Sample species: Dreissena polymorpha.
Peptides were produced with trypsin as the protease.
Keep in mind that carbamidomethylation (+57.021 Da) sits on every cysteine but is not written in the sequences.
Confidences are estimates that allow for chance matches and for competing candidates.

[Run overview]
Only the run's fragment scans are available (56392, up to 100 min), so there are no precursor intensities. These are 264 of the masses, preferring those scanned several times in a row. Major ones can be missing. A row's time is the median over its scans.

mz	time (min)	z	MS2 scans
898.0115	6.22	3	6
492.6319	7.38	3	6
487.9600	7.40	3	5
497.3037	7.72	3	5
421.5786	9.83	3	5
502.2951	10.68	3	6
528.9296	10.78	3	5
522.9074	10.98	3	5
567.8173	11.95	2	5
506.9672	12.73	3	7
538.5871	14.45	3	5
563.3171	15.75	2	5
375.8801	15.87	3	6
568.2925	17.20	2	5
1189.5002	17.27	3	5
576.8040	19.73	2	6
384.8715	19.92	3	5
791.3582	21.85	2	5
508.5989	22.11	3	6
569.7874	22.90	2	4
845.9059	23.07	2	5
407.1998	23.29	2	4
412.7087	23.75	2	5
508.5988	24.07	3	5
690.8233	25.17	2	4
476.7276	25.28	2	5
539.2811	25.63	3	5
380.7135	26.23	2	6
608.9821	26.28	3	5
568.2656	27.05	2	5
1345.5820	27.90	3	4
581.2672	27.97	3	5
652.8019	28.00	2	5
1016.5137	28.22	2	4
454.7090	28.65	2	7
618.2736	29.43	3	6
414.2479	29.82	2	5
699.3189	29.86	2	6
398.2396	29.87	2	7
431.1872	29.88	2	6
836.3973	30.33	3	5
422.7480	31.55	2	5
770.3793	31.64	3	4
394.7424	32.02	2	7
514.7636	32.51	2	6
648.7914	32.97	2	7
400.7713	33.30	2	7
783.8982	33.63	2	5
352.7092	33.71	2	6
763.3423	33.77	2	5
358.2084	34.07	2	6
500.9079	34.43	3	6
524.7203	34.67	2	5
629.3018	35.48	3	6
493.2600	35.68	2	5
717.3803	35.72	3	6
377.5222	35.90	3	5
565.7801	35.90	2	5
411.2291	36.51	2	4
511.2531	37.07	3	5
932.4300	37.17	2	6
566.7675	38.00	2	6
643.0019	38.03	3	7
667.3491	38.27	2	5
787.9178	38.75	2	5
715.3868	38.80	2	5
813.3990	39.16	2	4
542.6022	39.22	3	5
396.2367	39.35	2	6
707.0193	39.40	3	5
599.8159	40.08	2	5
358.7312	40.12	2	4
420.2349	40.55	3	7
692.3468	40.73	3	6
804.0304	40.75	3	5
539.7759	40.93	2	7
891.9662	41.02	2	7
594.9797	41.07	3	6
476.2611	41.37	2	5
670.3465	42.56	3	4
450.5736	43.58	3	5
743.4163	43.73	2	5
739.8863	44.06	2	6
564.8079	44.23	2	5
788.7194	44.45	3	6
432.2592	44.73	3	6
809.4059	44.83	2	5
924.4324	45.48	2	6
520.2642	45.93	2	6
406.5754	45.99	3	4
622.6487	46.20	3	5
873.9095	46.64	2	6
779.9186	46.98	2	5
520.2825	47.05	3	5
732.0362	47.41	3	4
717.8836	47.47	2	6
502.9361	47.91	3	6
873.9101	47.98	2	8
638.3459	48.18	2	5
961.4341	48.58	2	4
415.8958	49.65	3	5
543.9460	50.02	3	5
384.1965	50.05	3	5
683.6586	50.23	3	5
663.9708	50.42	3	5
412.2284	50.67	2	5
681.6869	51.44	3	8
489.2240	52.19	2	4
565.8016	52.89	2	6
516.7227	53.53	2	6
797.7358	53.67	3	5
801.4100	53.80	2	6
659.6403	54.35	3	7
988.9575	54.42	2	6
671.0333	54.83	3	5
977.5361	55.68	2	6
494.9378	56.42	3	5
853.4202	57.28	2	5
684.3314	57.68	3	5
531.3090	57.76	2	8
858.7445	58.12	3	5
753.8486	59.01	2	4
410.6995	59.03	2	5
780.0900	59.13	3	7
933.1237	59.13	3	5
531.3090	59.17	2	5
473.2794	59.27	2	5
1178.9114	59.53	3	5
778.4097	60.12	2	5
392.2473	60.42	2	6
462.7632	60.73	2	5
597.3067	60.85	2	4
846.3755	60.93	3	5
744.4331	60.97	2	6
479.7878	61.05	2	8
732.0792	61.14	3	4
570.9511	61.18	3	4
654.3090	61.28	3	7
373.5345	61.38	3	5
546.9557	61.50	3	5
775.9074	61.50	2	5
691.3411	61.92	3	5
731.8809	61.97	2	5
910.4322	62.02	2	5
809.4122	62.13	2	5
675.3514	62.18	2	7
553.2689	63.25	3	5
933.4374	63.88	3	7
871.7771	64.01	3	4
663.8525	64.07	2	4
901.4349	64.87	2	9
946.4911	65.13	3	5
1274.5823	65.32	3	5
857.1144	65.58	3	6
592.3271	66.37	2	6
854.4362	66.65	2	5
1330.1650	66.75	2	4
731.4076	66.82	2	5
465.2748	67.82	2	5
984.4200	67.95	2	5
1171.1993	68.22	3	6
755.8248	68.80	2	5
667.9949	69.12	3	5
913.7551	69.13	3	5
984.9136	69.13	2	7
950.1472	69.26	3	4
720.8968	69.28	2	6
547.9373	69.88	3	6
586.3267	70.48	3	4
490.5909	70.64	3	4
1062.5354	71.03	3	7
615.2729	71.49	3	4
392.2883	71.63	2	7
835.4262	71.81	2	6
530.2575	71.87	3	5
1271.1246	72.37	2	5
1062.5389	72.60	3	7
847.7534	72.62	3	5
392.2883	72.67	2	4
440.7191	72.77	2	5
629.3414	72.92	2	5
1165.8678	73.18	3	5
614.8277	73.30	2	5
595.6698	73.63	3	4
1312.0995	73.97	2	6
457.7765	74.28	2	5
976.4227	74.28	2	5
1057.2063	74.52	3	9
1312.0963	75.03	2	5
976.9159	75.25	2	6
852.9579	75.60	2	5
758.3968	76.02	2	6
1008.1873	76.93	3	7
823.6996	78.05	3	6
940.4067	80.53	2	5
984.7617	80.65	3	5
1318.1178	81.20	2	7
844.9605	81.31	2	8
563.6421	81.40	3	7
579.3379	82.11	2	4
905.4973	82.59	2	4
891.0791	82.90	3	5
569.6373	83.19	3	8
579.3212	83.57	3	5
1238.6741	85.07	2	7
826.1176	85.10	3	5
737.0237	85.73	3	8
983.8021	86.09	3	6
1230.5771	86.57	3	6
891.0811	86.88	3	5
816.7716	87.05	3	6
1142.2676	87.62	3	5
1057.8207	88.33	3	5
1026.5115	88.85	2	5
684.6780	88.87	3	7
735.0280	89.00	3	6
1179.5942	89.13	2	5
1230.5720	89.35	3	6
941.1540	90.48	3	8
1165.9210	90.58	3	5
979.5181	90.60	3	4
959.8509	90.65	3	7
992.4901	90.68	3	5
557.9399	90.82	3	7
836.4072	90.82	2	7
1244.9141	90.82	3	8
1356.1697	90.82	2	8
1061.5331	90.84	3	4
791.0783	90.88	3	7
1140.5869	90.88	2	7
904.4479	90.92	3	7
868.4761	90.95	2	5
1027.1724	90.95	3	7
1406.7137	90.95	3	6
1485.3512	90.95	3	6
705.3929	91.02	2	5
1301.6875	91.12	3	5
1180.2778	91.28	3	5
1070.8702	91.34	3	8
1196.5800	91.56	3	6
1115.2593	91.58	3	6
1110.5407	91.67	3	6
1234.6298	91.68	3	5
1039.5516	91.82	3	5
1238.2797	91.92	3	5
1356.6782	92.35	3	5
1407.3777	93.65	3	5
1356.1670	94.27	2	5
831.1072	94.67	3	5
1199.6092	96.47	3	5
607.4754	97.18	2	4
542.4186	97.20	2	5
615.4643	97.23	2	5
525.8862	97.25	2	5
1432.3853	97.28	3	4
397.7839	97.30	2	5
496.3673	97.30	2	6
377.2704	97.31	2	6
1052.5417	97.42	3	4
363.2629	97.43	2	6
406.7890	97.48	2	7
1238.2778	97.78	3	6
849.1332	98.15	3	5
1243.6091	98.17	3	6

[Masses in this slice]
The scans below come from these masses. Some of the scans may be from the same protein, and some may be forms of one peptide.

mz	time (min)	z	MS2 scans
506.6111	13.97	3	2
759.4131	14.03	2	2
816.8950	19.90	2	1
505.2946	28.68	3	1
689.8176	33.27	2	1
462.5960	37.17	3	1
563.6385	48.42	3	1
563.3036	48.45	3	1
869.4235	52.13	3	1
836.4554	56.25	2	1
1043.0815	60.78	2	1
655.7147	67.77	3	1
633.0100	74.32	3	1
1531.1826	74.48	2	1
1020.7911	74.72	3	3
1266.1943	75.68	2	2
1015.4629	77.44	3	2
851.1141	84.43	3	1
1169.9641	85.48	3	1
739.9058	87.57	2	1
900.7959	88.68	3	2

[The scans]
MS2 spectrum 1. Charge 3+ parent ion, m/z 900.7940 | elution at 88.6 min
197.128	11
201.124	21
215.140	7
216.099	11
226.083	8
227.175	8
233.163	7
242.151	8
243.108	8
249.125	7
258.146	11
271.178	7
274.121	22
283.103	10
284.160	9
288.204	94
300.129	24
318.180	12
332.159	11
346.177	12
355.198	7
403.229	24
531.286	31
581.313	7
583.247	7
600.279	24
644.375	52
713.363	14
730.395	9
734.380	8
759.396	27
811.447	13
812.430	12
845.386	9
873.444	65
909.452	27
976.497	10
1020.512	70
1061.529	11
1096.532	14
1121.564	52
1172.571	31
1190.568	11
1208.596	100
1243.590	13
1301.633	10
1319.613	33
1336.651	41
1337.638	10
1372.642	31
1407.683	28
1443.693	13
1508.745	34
Sequences that fit:
1. NGQGFLLVYSITAQSTFNDLQDLR: 0.99
Annotation: 288.204 = y2, 403.229 = y3, 531.286 = y4, 644.375 = y5, 759.396 = y6, 873.444 = y7, 1020.512 = y8, 1121.564 = y9, 1208.596 = y10, 1336.651 = y11, 1407.683 = y12, 1508.745 = y13, 300.129 = b3, 730.395 = b7, 271.178 = y2-NH3, 1190.568 = y10-H2O, 1319.613 = y11-NH3, 283.103 = b3-NH3, 600.279 = b6-NH3, 713.363 = b7-NH3, 811.447 = b8-H2O, 812.430 = b8-NH3, 1061.529 = b10-H2O, 197.128 = internal IT-H2O, 201.124 = internal SI, 215.140 = internal IT, 216.099 = internal QS, 227.175 = internal LL, 242.151 = internal LQ, 243.108 = internal GQG, 249.125 = internal TF, 318.180 = internal GFL

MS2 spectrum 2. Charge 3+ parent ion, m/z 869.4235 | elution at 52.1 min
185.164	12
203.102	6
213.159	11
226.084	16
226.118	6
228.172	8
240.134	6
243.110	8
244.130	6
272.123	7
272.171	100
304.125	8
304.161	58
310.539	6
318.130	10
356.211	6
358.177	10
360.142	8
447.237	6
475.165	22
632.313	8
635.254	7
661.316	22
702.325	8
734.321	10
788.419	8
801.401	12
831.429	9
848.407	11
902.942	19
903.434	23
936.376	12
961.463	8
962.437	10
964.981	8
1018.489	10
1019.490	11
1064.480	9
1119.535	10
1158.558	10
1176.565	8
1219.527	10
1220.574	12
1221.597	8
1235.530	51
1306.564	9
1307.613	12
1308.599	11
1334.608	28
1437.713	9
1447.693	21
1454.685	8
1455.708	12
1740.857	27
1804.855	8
Sequences that fit:
1. VKDTEEVPM[Oxidation]ILVGNKCDLEDER isolated at M+1: 0.90
Annotation: 304.161 = y2, 661.316 = y5, 936.376 = y7, 1064.480 = y8, 1235.530 = y10, 1334.608 = y11, 1447.693 = y12, 1804.855 = y15, 902.942 = y15++, 228.172 = b2, 702.325 = b6, 801.401 = b7, 1158.558 = b10, 1740.857 = y15-CH4SO, 358.177 = internal PM[Oxidation]I, 360.142 = internal TEE, 475.165 = internal DTEE

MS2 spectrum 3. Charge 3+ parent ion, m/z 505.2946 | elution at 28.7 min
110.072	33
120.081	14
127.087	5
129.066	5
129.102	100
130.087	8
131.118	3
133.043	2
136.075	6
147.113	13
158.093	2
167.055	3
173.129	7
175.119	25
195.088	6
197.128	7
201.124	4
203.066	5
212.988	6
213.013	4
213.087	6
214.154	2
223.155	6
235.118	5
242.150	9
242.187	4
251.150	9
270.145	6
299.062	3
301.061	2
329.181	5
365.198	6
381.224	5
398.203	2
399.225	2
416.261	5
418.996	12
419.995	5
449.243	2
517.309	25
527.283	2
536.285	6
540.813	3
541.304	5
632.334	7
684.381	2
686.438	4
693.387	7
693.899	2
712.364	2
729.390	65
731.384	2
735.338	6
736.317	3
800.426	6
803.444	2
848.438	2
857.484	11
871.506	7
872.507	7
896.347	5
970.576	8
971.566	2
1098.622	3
Sequences that fit:
1. KSSIQLKPDTLQR: 0.99
Annotation: 175.119 = y1, 416.261 = y3, 517.309 = y4, 632.334 = y5, 729.390 = y6, 365.198 = y6++, 857.484 = y7, 970.576 = y8, 693.387 = y12++, 1098.622 = b10, 158.093 = y1-NH3, 712.364 = y6-NH3, 684.381 = y12-H2O++, 399.225 = b4-NH3, 527.283 = b5-NH3, 540.813 = b10-H2O++, 541.304 = b10-NH3++, 329.181 = internal SIQ

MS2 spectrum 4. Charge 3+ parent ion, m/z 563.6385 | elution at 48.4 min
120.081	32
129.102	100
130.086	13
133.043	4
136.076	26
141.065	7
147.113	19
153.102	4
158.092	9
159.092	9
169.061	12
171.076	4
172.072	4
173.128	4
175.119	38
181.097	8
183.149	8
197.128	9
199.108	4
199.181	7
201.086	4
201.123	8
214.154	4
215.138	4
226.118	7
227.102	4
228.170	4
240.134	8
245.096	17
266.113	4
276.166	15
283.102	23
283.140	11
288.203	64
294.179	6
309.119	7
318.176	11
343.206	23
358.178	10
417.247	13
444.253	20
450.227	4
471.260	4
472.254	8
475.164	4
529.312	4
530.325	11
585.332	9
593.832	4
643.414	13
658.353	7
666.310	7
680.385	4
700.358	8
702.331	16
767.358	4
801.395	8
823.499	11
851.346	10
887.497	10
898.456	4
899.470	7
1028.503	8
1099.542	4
Sequences that fit:
1. VKDTEEVPM[Oxidation]ILVGNK isolated at M+1: 0.99
Annotation: 147.113 = y1, 318.176 = y3, 417.247 = y4, 530.325 = y5, 643.414 = y6, 887.497 = y8, 228.170 = b2, 444.253 = b4, 702.331 = b6, 801.395 = b7, 898.456 = b8, 129.102 = y1-H2O, 130.086 = y1-NH3, 823.499 = y8-CH4SO

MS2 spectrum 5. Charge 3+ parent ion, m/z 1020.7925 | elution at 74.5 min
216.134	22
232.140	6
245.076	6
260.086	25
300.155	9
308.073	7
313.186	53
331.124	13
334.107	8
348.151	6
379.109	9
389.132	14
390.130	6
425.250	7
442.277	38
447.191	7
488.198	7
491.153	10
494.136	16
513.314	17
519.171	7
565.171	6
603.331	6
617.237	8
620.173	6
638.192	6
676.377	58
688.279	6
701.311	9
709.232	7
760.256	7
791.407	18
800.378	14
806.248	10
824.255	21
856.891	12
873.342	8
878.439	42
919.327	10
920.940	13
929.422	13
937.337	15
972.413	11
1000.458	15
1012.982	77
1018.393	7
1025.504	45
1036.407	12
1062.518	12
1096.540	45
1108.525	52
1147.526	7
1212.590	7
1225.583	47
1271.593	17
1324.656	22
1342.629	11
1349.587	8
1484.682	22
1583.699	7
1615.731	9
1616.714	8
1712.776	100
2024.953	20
Sequences that fit:
1. SGDACM[Oxidation]ADLVPSKPMCVEAFSDYAPLGR: 0.99
Annotation: 232.140 = y2, 442.277 = y4, 513.314 = y5, 676.377 = y6, 791.407 = y7, 878.439 = y8, 1025.504 = y9, 1096.540 = y10, 1225.583 = y11, 1324.656 = y12, 1484.682 = y13, 1615.731 = y14, 1712.776 = y15, 856.891 = y15++, 920.940 = y16++, 2024.953 = y18, 1012.982 = y18++, 1062.518 = y19++, 260.086 = b3, 331.124 = b4, 491.153 = b5, 638.192 = b6, 709.232 = b7, 824.255 = b8, 937.337 = b9, 1036.407 = b10, 425.250 = y4-NH3, 760.256 = b8-CH4SO, 806.248 = b8-H2O, 873.342 = b9-CH4SO, 919.327 = b9-H2O, 972.413 = b10-CH4SO, 1018.393 = b10-H2O, 216.134 = internal SK, 300.155 = internal ADL, 308.073 = internal CM[Oxidation], 313.186 = internal PSK, 334.107 = internal M[Oxidation]AD, 379.109 = internal ACM[Oxidation], 389.132 = internal PMC, 447.191 = internal M[Oxidation]ADL, 488.198 = internal PMCV, 494.136 = internal DACM[Oxidation], 617.237 = internal PMCVE, 688.279 = internal PMCVEA, 701.311 = internal PSKPMC
Looks chimeric with: QYDEYAYPMNYPSMLR, 2+, precursor 1020.95. Ions: 603.331 = y5, 1108.525 = y9, 1271.593 = y10, 1342.629 = y11

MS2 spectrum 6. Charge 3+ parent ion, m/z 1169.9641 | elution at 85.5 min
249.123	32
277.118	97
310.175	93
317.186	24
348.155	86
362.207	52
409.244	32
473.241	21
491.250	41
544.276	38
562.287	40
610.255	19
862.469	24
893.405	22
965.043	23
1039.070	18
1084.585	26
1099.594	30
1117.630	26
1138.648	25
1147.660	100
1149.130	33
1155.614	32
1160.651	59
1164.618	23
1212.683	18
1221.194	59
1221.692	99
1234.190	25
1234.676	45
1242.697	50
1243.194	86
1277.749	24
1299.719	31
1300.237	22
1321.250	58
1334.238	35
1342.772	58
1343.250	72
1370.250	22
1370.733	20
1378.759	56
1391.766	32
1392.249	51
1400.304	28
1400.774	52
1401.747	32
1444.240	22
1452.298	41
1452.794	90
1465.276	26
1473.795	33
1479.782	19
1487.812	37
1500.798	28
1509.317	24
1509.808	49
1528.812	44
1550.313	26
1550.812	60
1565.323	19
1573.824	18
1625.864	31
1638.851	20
Sequences that fit: unknown

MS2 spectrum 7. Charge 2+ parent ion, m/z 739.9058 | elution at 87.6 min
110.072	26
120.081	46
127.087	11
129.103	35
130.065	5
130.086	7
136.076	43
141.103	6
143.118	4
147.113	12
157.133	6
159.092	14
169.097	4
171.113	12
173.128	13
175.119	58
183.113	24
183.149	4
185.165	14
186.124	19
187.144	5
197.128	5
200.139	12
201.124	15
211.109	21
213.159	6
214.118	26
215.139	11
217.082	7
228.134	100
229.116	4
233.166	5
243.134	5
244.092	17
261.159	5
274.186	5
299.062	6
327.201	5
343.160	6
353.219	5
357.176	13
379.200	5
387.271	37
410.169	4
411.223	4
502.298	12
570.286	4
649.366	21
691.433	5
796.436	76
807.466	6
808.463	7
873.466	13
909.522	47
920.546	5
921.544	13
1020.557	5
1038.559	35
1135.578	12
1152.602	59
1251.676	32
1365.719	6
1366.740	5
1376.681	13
Sequences that fit:
1. INVNEIFFDLVR: 0.99
Annotation: 175.119 = y1, 274.186 = y2, 387.271 = y3, 502.298 = y4, 649.366 = y5, 796.436 = y6, 909.522 = y7, 1038.559 = y8, 1152.602 = y9, 1251.676 = y10, 1365.719 = y11, 228.134 = b2, 327.201 = b3, 570.286 = b5, 1020.557 = y8-H2O, 1135.578 = y9-NH3, 211.109 = b2-NH3, 200.139 = a2, 185.165 = internal LV-CO, 186.124 = internal NV-CO, 201.124 = internal DL-CO, 213.159 = internal LV, 214.118 = internal NV, 215.139 = internal EI-CO, 229.116 = internal DL, 233.166 = internal IF-CO, 243.134 = internal EI, 244.092 = internal NE, 261.159 = internal IF, 343.160 = internal VNE, 357.176 = internal NEI, 410.169 = internal FFD, 120.081 = imm F

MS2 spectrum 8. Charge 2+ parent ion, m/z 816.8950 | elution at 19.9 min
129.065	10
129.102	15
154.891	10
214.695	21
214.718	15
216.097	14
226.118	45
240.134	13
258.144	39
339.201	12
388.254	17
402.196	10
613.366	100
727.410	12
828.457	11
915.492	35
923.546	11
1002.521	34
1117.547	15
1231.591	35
Sequences that fit:
1. VSNTNDSSTNPQIQK: 0.99
Annotation: 388.254 = y3, 613.366 = y5, 727.410 = y6, 828.457 = y7, 915.492 = y8, 1002.521 = y9, 1117.547 = y10, 1231.591 = y11, 402.196 = b4, 129.102 = y1-H2O, 258.144 = y2-NH3, 216.097 = internal NT, 226.118 = internal PQ, 339.201 = internal PQI

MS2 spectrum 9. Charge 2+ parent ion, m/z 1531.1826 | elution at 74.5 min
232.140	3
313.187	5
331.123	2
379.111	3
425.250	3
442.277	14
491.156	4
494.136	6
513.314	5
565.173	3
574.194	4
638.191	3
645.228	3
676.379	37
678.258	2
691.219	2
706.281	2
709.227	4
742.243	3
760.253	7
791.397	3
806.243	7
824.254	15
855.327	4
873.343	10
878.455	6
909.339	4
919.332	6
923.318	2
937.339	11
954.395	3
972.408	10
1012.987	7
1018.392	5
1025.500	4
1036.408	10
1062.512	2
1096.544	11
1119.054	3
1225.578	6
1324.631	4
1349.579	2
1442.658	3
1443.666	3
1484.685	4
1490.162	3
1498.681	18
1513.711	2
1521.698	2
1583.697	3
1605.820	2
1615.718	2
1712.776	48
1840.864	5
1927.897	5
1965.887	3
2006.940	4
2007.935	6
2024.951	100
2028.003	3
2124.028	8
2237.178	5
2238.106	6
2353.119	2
Sequences that fit:
1. SGDACM[Oxidation]ADLVPSKPMCVEAFSDYAPLGR isolated at M+1: 0.99
Annotation: 232.140 = y2, 442.277 = y4, 513.314 = y5, 676.379 = y6, 791.397 = y7, 1025.500 = y9, 1096.544 = y10, 1225.578 = y11, 1484.685 = y13, 1615.718 = y14, 1712.776 = y15, 1840.864 = y16, 1927.897 = y17, 2024.951 = y18, 1012.987 = y18++, 2124.028 = y19, 1062.512 = y19++, 1119.054 = y20++, 331.123 = b4, 491.156 = b5, 638.191 = b6, 709.227 = b7, 824.254 = b8, 937.339 = b9, 1036.408 = b10, 425.250 = y4-NH3, 2006.940 = y18-H2O, 2007.935 = y18-NH3, 574.194 = b6-CH4SO, 645.228 = b7-CH4SO, 691.219 = b7-H2O, 760.253 = b8-CH4SO, 806.243 = b8-H2O, 873.343 = b9-CH4SO, 919.332 = b9-H2O, 972.408 = b10-CH4SO, 1018.392 = b10-H2O, 1349.579 = b25-H2O++, 909.339 = a9, 1498.681 = p-CH4SO++, 1521.698 = p-H2O++, 313.187 = internal PSK, 379.111 = internal ACM[Oxidation], 494.136 = internal DACM[Oxidation]

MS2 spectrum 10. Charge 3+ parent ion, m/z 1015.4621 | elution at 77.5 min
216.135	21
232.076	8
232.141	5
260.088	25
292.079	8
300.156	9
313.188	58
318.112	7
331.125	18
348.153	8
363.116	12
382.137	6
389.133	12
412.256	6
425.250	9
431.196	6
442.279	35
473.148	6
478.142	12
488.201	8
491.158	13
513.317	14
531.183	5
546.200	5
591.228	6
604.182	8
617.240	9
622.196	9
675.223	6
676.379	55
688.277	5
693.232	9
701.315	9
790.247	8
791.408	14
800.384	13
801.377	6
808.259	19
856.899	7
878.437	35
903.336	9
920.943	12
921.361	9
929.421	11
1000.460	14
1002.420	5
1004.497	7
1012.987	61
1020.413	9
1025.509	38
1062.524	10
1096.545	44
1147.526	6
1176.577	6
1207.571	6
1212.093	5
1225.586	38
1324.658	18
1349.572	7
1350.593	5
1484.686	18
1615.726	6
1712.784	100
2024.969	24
Relative to scan 5, the neutral mass is about 15.99 Da lighter. The peaks in common include that scan's y13, y14, y15, y15++, y16++, y18, y18++ and y19++. Moved by the same mass: that scan's b6 to 622.196, b7 to 693.232, b8 to 808.259, b10 to 1020.413.
Sequences that fit:
1. SGDACMADLVPSKPMCVEAFSDYAPLGR: 0.99
Annotation: 232.141 = y2, 442.279 = y4, 513.317 = y5, 676.379 = y6, 791.408 = y7, 878.437 = y8, 1025.509 = y9, 1096.545 = y10, 1225.586 = y11, 1324.658 = y12, 1484.686 = y13, 1615.726 = y14, 1712.784 = y15, 856.899 = y15++, 920.943 = y16++, 2024.969 = y18, 1012.987 = y18++, 1062.524 = y19++, 1176.577 = y21++, 1212.093 = y22++, 260.088 = b3, 331.125 = b4, 491.158 = b5, 622.196 = b6, 693.232 = b7, 808.259 = b8, 1020.413 = b10, 1350.593 = b25++, 425.250 = y4-NH3, 1207.571 = y11-H2O, 473.148 = b5-H2O, 604.182 = b6-H2O, 675.223 = b7-H2O, 790.247 = b8-H2O, 903.336 = b9-H2O, 216.135 = internal SK, 232.076 = internal AC, 292.079 = internal CM, 300.156 = internal ADL, 313.188 = internal PSK, 318.112 = internal MAD, 363.116 = internal ACM, 389.133 = internal PMC, 412.256 = internal VPSK, 431.196 = internal MADL, 478.142 = internal DACM, 488.201 = internal PMCV, 617.240 = internal PMCVE, 688.277 = internal PMCVEA, 701.315 = internal PSKPMC

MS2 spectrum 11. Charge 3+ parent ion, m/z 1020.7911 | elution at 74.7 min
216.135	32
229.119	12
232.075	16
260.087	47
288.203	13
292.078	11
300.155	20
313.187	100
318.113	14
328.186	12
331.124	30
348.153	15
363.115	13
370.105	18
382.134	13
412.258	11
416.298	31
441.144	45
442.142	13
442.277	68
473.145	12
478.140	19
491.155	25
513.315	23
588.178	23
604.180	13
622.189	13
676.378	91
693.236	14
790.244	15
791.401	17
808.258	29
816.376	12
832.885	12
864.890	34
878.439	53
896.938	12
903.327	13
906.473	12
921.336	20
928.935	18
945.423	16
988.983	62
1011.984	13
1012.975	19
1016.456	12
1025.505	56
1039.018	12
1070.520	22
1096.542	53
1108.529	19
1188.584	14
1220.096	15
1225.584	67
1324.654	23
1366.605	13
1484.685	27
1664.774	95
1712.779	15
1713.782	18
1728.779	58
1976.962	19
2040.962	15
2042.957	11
The same precursor as scan 5 and at about the same time. A modification may sit on another residue here, which would move the fragments between the two sites. Shared peaks include that scan's y6, y7, y8, y9, y10, y11, y12 and y13.
Sequences that fit:
1. SGDACMADLVPSKPM[Oxidation]CVEAFSDYAPLGR: 0.99
Annotation: 442.277 = y4, 513.315 = y5, 676.378 = y6, 791.401 = y7, 878.439 = y8, 1025.505 = y9, 1096.542 = y10, 1225.584 = y11, 1324.654 = y12, 1484.685 = y13, 816.376 = y14++, 1728.779 = y15, 864.890 = y15++, 928.935 = y16++, 2040.962 = y18, 1070.520 = y19++, 1220.096 = y22++, 260.087 = b3, 331.124 = b4, 491.155 = b5, 622.189 = b6, 693.236 = b7, 808.258 = b8, 921.336 = b9, 1664.774 = y15-CH4SO, 896.938 = y16-CH4SO++, 1976.962 = y18-CH4SO, 1011.984 = y18-H2O++, 473.145 = b5-H2O, 604.180 = b6-H2O, 790.244 = b8-H2O, 903.327 = b9-H2O, 216.135 = internal SK, 229.119 = internal DL, 232.075 = internal AC, 292.078 = internal CM, 300.155 = internal ADL, 313.187 = internal PSK, 318.113 = internal MAD, 328.186 = internal DLV, 348.153 = internal EAF, 363.115 = internal ACM, 412.258 = internal VPSK, 478.140 = internal DACM

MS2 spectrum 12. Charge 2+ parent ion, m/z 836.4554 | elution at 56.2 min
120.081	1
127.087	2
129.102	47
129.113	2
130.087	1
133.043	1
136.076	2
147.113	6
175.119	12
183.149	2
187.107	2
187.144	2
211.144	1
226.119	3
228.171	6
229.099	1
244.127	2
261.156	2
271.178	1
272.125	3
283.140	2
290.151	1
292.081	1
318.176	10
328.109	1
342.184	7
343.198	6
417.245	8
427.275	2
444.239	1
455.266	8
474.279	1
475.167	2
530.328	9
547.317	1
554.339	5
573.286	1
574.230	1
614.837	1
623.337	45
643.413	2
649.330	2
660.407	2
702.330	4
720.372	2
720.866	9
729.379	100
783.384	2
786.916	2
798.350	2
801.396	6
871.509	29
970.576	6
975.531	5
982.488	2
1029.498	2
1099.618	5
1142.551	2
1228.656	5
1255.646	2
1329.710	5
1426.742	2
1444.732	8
Sequences that fit:
1. VKDTEEVPMILVGNK: 0.99
Annotation: 147.113 = y1, 261.156 = y2, 318.176 = y3, 417.245 = y4, 530.328 = y5, 643.413 = y6, 871.509 = y8, 970.576 = y9, 1099.618 = y10, 1228.656 = y11, 614.837 = y11++, 1329.710 = y12, 1444.732 = y13, 786.916 = y14++, 228.171 = b2, 343.198 = b3, 444.239 = b4, 573.286 = b5, 702.330 = b6, 801.396 = b7, 1029.498 = b9, 1255.646 = b11, 129.102 = y1-H2O, 130.087 = y1-NH3, 244.127 = y2-NH3, 1426.742 = y13-H2O, 211.144 = b2-NH3, 783.384 = b7-H2O, 342.184 = internal PMI, 455.266 = internal PMIL, 475.167 = internal DTEE, 554.339 = internal PMILV

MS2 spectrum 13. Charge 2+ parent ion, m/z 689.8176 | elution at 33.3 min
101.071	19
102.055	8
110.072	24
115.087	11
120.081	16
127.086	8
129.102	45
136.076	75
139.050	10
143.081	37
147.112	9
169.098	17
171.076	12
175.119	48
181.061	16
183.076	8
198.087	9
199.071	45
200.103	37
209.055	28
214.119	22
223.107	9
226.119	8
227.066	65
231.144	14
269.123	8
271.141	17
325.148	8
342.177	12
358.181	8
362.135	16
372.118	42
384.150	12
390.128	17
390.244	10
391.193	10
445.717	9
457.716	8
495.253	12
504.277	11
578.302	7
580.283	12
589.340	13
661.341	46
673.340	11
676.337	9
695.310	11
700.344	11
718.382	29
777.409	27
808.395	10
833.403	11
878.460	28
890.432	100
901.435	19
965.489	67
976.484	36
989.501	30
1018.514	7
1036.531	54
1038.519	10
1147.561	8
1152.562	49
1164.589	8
Sequences that fit:
1. QSADPAIDQYNR isolated at M+1: 0.70
2. something else: 0.30
Annotation: 175.119 = y1, 580.283 = y4, 695.310 = y5, 808.395 = y6, 976.484 = y8, 198.087 = b2-H2O, 199.071 = b2-NH3, 269.123 = b3-H2O, 384.150 = b4-H2O, 101.071 = a1, 136.076 = imm Y

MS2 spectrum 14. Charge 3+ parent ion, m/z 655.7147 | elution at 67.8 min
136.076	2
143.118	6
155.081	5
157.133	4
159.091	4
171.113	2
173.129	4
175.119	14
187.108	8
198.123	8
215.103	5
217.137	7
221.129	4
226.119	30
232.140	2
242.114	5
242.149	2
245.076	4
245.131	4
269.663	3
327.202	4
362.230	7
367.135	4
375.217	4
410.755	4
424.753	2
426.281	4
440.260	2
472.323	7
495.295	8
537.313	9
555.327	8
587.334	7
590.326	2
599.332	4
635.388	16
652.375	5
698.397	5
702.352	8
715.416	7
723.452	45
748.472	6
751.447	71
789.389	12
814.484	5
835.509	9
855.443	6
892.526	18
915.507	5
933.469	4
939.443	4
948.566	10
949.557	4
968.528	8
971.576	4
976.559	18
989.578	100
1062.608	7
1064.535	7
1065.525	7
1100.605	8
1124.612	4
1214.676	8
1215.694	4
Sequences that fit:
1. GLVREPVPQPGSIYLLAR: 0.99
Annotation: 175.119 = y1, 472.323 = y4, 635.388 = y5, 748.472 = y6, 835.509 = y7, 892.526 = y8, 989.578 = y9, 495.295 = y9++, 171.113 = b2, 426.281 = b4, 555.327 = b5, 652.375 = b6, 751.447 = b7, 424.753 = b8++, 976.559 = b9, 537.313 = b10++, 971.576 = y9-H2O, 1100.605 = y10-NH3, 599.332 = y11-NH3++, 143.118 = a2, 723.452 = a7, 948.566 = a9, 155.081 = internal PG, 198.123 = internal PQ-CO, 226.119 = internal PQ, 242.114 = internal PGS, 136.076 = imm Y

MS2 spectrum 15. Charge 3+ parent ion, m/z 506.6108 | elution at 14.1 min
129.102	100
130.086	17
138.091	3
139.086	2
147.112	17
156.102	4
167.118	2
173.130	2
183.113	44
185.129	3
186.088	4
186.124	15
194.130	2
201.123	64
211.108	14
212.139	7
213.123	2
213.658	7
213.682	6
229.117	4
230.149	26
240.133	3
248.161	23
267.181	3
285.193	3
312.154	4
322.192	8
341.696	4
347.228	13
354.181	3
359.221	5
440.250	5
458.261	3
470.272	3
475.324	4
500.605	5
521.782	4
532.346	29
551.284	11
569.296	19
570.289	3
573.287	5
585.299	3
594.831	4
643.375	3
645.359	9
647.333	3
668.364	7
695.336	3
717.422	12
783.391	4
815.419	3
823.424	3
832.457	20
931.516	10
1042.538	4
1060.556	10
Sequences that fit:
1. EVTKEVDGQGKVTK: 0.99
Annotation: 147.112 = y1, 248.161 = y2, 347.228 = y3, 475.324 = y4, 532.346 = y5, 717.422 = y7, 359.221 = y7++, 832.457 = y8, 931.516 = y9, 1060.556 = y10, 594.831 = y11++, 645.359 = y12++, 229.117 = b2, 458.261 = b4, 129.102 = y1-H2O, 130.086 = y1-NH3, 230.149 = y2-H2O, 643.375 = y6-NH3, 322.192 = y6-NH3++, 815.419 = y8-NH3, 1042.538 = y10-H2O, 521.782 = y10-H2O++, 211.108 = b2-H2O, 312.154 = b3-H2O, 440.250 = b4-H2O, 569.296 = b5-H2O, 668.364 = b6-H2O, 783.391 = b7-H2O, 201.123 = a2, 500.605 = p-H2O+++, 186.088 = internal GQ, 186.124 = internal GK, 285.193 = internal GKV

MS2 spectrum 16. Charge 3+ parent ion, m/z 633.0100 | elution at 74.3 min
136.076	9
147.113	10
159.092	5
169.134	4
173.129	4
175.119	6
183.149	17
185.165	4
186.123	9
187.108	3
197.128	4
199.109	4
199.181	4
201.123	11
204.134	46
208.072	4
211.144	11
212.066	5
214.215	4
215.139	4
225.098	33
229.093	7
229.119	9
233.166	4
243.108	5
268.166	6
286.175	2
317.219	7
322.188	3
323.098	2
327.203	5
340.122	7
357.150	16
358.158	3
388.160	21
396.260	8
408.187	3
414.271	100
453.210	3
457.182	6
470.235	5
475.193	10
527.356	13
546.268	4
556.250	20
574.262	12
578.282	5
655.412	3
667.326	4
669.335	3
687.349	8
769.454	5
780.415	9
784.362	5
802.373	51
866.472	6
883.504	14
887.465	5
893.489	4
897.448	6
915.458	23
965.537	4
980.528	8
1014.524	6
Sequences that fit:
1. SHYSVLDLVNNQIPIGK: 0.99
Annotation: 147.113 = y1, 204.134 = y2, 317.219 = y3, 414.271 = y4, 527.356 = y5, 655.412 = y6, 769.454 = y7, 883.504 = y8, 225.098 = b2, 388.160 = b3, 475.193 = b4, 574.262 = b5, 687.349 = b6, 802.373 = b7, 915.458 = b8, 1014.524 = b9, 186.123 = y2-H2O, 187.108 = y2-NH3, 396.260 = y4-H2O, 866.472 = y8-NH3, 965.537 = y9-NH3, 457.182 = b4-H2O, 229.093 = b4-H2O++, 556.250 = b5-H2O, 669.335 = b6-H2O, 784.362 = b7-H2O, 897.448 = b8-H2O, 546.268 = a5, 887.465 = a8, 183.149 = internal IP-CO, 201.123 = internal LD-CO, 211.144 = internal IP, 229.119 = internal LD, 243.108 = internal NQ, 268.166 = internal PIG, 327.203 = internal LVN, 357.150 = internal NNQ, 470.235 = internal NNQI, 136.076 = imm Y

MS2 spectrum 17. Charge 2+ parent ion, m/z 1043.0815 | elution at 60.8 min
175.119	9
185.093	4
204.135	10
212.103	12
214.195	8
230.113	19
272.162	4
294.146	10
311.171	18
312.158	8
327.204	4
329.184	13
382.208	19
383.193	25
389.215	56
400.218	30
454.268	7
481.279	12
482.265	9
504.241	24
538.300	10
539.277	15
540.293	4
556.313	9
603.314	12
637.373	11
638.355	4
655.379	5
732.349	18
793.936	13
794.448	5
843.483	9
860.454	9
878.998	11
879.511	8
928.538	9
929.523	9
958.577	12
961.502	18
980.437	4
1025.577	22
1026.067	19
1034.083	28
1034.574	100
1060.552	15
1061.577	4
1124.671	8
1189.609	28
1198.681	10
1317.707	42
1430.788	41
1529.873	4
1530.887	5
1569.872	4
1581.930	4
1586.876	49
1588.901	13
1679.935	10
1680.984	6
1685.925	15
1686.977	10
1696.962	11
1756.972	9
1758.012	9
Sequences that fit:
1. QTVAVGVIKEVTKEVDGQGK: 0.99
Annotation: 204.135 = y2, 389.215 = y4, 504.241 = y5, 603.314 = y6, 732.349 = y7, 860.454 = y8, 961.502 = y9, 1060.552 = y10, 1189.609 = y11, 1317.707 = y12, 1430.788 = y13, 1529.873 = y14, 1586.876 = y15, 793.936 = y15++, 1685.925 = y16, 843.483 = y16++, 1756.972 = y17, 878.998 = y17++, 928.538 = y18++, 230.113 = b2, 329.184 = b3, 400.218 = b4, 556.313 = b6, 655.379 = b7, 1124.671 = b11, 1581.930 = b15, 1696.962 = b16, 1569.872 = y15-NH3, 212.103 = b2-H2O, 311.171 = b3-H2O, 312.158 = b3-NH3, 382.208 = b4-H2O, 383.193 = b4-NH3, 481.279 = b5-H2O, 482.265 = b5-NH3, 538.300 = b6-H2O, 539.277 = b6-NH3, 637.373 = b7-H2O, 638.355 = b7-NH3, 1679.935 = b16-NH3, 1034.083 = p-H2O++, 1034.574 = p-NH3++, 272.162 = internal TVA, 327.204 = internal VAVG, 1530.887 = y14 13C

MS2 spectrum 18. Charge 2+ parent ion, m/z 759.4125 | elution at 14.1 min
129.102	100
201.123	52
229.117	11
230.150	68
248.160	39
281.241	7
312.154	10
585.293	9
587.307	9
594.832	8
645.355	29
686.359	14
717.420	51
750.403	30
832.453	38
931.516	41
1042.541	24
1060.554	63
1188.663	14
Same neutral mass as scan 15, in a different charge state and at about the same time. Recurring here: scan 15's b2, y2, y7, y8, y9, y10, y11++ and y12++.
Sequences that fit:
1. EVTKEVDGQGKVTK: 0.99
Annotation: 248.160 = y2, 717.420 = y7, 832.453 = y8, 931.516 = y9, 1060.554 = y10, 1188.663 = y11, 594.832 = y11++, 645.355 = y12++, 229.117 = b2, 587.307 = b5, 686.359 = b6, 129.102 = y1-H2O, 230.150 = y2-H2O, 1042.541 = y10-H2O, 312.154 = b3-H2O, 201.123 = a2, 750.403 = p-H2O++

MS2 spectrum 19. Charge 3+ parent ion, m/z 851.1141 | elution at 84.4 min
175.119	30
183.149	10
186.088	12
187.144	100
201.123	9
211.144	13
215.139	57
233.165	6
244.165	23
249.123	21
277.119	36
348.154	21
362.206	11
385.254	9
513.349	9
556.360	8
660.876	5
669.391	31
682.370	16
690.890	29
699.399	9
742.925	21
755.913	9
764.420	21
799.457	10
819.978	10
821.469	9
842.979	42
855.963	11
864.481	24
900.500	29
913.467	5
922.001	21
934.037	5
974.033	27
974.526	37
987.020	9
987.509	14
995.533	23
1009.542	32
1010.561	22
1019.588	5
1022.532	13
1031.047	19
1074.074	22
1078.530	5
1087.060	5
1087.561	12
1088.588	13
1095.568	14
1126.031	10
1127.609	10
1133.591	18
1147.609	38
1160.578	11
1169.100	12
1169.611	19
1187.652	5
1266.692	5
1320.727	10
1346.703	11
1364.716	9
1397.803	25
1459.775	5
Sequences that fit:
1. TLFEAFDSIFPPTRPFEK[Carbamyl]PLR: 0.40
2. something else: 0.60
Annotation: 175.119 = y1, 385.254 = y3, 556.360 = y4, 690.890 = y11++, 764.420 = y12++, 864.481 = y14++, 922.001 = y15++, 995.533 = y16++, 1031.047 = y17++, 1095.568 = y18++, 1169.100 = y19++, 215.139 = b2, 362.206 = b3, 1266.692 = y10-NH3, 682.370 = y11-NH3++, 755.913 = y12-NH3++, 855.963 = y14-NH3++, 913.467 = y15-NH3++, 987.020 = y16-NH3++, 1022.532 = y17-NH3++, 1087.060 = y18-NH3++, 1160.578 = y19-NH3++, 187.144 = a2, 183.149 = internal PL-CO, 201.123 = internal SI, 211.144 = internal PL, 249.123 = internal FE-CO, 277.119 = internal FE, 348.154 = internal FEA, 1087.561 = y18-NH3++ 13C, 1169.611 = y19++ 13C

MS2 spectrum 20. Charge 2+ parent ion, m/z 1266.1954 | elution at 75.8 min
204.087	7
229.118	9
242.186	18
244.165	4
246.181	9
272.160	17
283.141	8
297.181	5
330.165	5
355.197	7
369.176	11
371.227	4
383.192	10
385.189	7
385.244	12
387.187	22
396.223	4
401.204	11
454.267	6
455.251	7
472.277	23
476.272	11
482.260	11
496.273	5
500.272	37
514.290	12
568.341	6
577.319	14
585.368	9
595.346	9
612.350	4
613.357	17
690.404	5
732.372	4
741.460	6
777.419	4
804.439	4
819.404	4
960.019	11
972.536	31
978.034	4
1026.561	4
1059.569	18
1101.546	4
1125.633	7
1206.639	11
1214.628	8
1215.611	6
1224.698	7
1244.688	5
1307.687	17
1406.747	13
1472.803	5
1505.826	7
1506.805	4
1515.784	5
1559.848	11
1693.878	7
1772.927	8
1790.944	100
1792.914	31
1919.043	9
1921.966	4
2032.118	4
Sequences that fit:
1. VETGILKPGMVVTFSPANITTEVK: 0.99
Annotation: 246.181 = y2, 476.272 = y4, 577.319 = y5, 690.404 = y6, 804.439 = y7, 972.536 = y9, 1059.569 = y10, 1206.639 = y11, 1307.687 = y12, 1406.747 = y13, 1505.826 = y14, 1693.878 = y16, 1790.944 = y17, 1919.043 = y18, 960.019 = y18++, 2032.118 = y19, 229.118 = b2, 330.165 = b3, 387.187 = b4, 500.272 = b5, 613.357 = b6, 741.460 = b7, 1026.561 = b10, 1125.633 = b11, 1224.698 = b12, 1472.803 = b14, 1559.848 = b15, 978.034 = b19++, 1772.927 = y17-H2O, 369.176 = b4-H2O, 482.260 = b5-H2O, 595.346 = b6-H2O, 472.277 = a5, 242.186 = internal LK, 272.160 = internal TGI, 283.141 = internal PAN, 385.189 = internal PGMV, 385.244 = internal TGIL, 396.223 = internal PANI, 401.204 = internal ETGI

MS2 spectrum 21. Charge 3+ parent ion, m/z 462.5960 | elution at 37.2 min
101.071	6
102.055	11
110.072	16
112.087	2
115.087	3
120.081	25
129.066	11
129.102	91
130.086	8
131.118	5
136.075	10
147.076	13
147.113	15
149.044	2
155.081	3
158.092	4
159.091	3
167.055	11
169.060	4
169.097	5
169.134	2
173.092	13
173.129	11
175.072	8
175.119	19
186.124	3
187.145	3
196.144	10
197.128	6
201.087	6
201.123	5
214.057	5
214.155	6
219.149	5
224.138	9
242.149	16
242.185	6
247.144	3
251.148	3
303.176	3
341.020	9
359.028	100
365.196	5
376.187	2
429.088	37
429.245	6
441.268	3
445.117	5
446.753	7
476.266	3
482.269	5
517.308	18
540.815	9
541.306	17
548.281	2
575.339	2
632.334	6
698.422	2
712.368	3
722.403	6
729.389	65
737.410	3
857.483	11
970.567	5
Against scan 3, the neutral mass is about 128.10 Da lighter. Recurring here: that scan's y1, y4, y5, y6, y6++, y7 and y8.
Sequences that fit:
1. SSIQLKPDTLQR: 0.99
Annotation: 175.119 = y1, 303.176 = y2, 517.308 = y4, 632.334 = y5, 729.389 = y6, 365.196 = y6++, 857.483 = y7, 429.245 = y7++, 970.567 = y8, 175.072 = b2, 158.092 = y1-NH3, 712.368 = y6-NH3, 540.815 = y9-H2O++, 541.306 = y9-NH3++, 147.076 = a2, 101.071 = imm Q, 112.087 = imm R-NH3

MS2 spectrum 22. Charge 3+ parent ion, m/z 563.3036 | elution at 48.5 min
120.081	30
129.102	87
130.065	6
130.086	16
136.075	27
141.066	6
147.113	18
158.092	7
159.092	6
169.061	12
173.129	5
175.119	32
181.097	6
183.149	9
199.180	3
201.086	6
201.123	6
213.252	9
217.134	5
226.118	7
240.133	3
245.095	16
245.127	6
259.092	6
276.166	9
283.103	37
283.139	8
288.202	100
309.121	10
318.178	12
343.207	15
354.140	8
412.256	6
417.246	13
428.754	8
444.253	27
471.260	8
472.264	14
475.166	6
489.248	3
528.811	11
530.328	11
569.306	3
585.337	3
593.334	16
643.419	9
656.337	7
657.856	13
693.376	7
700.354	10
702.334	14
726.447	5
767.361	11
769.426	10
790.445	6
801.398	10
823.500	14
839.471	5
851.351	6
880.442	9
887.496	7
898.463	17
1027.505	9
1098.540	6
Compared with scan 12, the neutral mass is about 15.99 Da heavier. Recurring here: scan 12's b6, b7, y1, y3, y4, y5 and y6. Moved by the same mass: that scan's y8 to 887.496.
Sequences that fit:
1. VKDTEEVPM[Oxidation]ILVGNK: 0.99
Annotation: 147.113 = y1, 318.178 = y3, 417.246 = y4, 530.328 = y5, 643.419 = y6, 790.445 = y7, 887.496 = y8, 444.253 = b4, 702.334 = b6, 801.398 = b7, 898.463 = b8, 129.102 = y1-H2O, 130.086 = y1-NH3, 726.447 = y7-CH4SO, 823.500 = y8-CH4SO, 880.442 = b8-H2O, 475.166 = internal DTEE

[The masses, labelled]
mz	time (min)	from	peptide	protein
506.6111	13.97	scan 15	EVTKEVDGQGKVTK	Elongation factor 1-alpha (A0A9D3Z4Q3)
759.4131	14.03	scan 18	EVTKEVDGQGKVTK	Elongation factor 1-alpha (A0A9D3Z4Q3)
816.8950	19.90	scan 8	VSNTNDSSTNPQIQK	SH2 domain-containing protein (A0A9D4QNB0)
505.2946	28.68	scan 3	KSSIQLKPDTLQR	SH2 domain-containing protein (A0A9D4QNB0)
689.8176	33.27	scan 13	QSADPAIDQYNR isolated at M+1 (uncertain)	SH2 domain-containing protein (A0A9D4QNB0), if the peptide is right
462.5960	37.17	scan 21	SSIQLKPDTLQR	SH2 domain-containing protein (A0A9D4QNB0)
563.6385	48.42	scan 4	VKDTEEVPM[Oxidation]ILVGNK isolated at M+1	small monomeric GTPase (A0A9D4GQZ5)
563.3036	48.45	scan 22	VKDTEEVPM[Oxidation]ILVGNK	small monomeric GTPase (A0A9D4GQZ5)
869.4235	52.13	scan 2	VKDTEEVPM[Oxidation]ILVGNKCDLEDER isolated at M+1	small monomeric GTPase (A0A9D4GQZ5)
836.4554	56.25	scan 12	VKDTEEVPMILVGNK	small monomeric GTPase (A0A9D4GQZ5)
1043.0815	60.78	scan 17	QTVAVGVIKEVTKEVDGQGK	Elongation factor 1-alpha (A0A9D3Z4Q3)
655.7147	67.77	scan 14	GLVREPVPQPGSIYLLAR	SH2 domain-containing protein (A0A9D4QNB0)
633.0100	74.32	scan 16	SHYSVLDLVNNQIPIGK	C1q domain-containing protein (A0A9D4EUZ5)
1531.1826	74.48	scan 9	SGDACM[Oxidation]ADLVPSKPMCVEAFSDYAPLGR isolated at M+1	Elongation factor 1-alpha (A0A9D3Z4Q3)
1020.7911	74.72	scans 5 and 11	SGDACM[Oxidation]ADLVPSKPMCVEAFSDYAPLGR	Elongation factor 1-alpha (A0A9D3Z4Q3)
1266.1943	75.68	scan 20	VETGILKPGMVVTFSPANITTEVK	Elongation factor 1-alpha (A0A9D3Z4Q3)
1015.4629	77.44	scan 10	SGDACMADLVPSKPMCVEAFSDYAPLGR	Elongation factor 1-alpha (A0A9D3Z4Q3)
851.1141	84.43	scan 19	TLFEAFDSIFPPTRPFEK[Carbamyl]PLR (only a guess)	Elongation factor 1-alpha (A0A9D3Z4Q3), if the peptide is right
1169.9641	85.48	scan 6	unlabelled	-
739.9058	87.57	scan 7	INVNEIFFDLVR	small monomeric GTPase (A0A9D4GQZ5)
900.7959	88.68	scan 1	NGQGFLLVYSITAQSTFNDLQDLR	small monomeric GTPase (A0A9D4GQZ5)

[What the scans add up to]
- Scans 1, 2, 4, 7, 12 and 22: 4 peptides of small monomeric GTPase (DPMN_121582, A0A9D4GQZ5). These scans cover residues 74-97, 103-124 and 154-165 of its 187 residues.
- Scans 3, 8, 14 and 21: 4 peptides of SH2 domain-containing protein (DPMN_110729, A0A9D4QNB0). These scans cover residues 163-180, 303-317 and 405-417 of its 588 residues. Scan 13 may belong here too.
- Scans 5, 9, 10, 11, 15, 17, 18 and 20: 4 peptides of Elongation factor 1-alpha (DPMN_070061, A0A9D3Z4Q3). These scans cover residues 267-290, 396-423 and 431-453 of its 459 residues. Scan 19 may belong here too.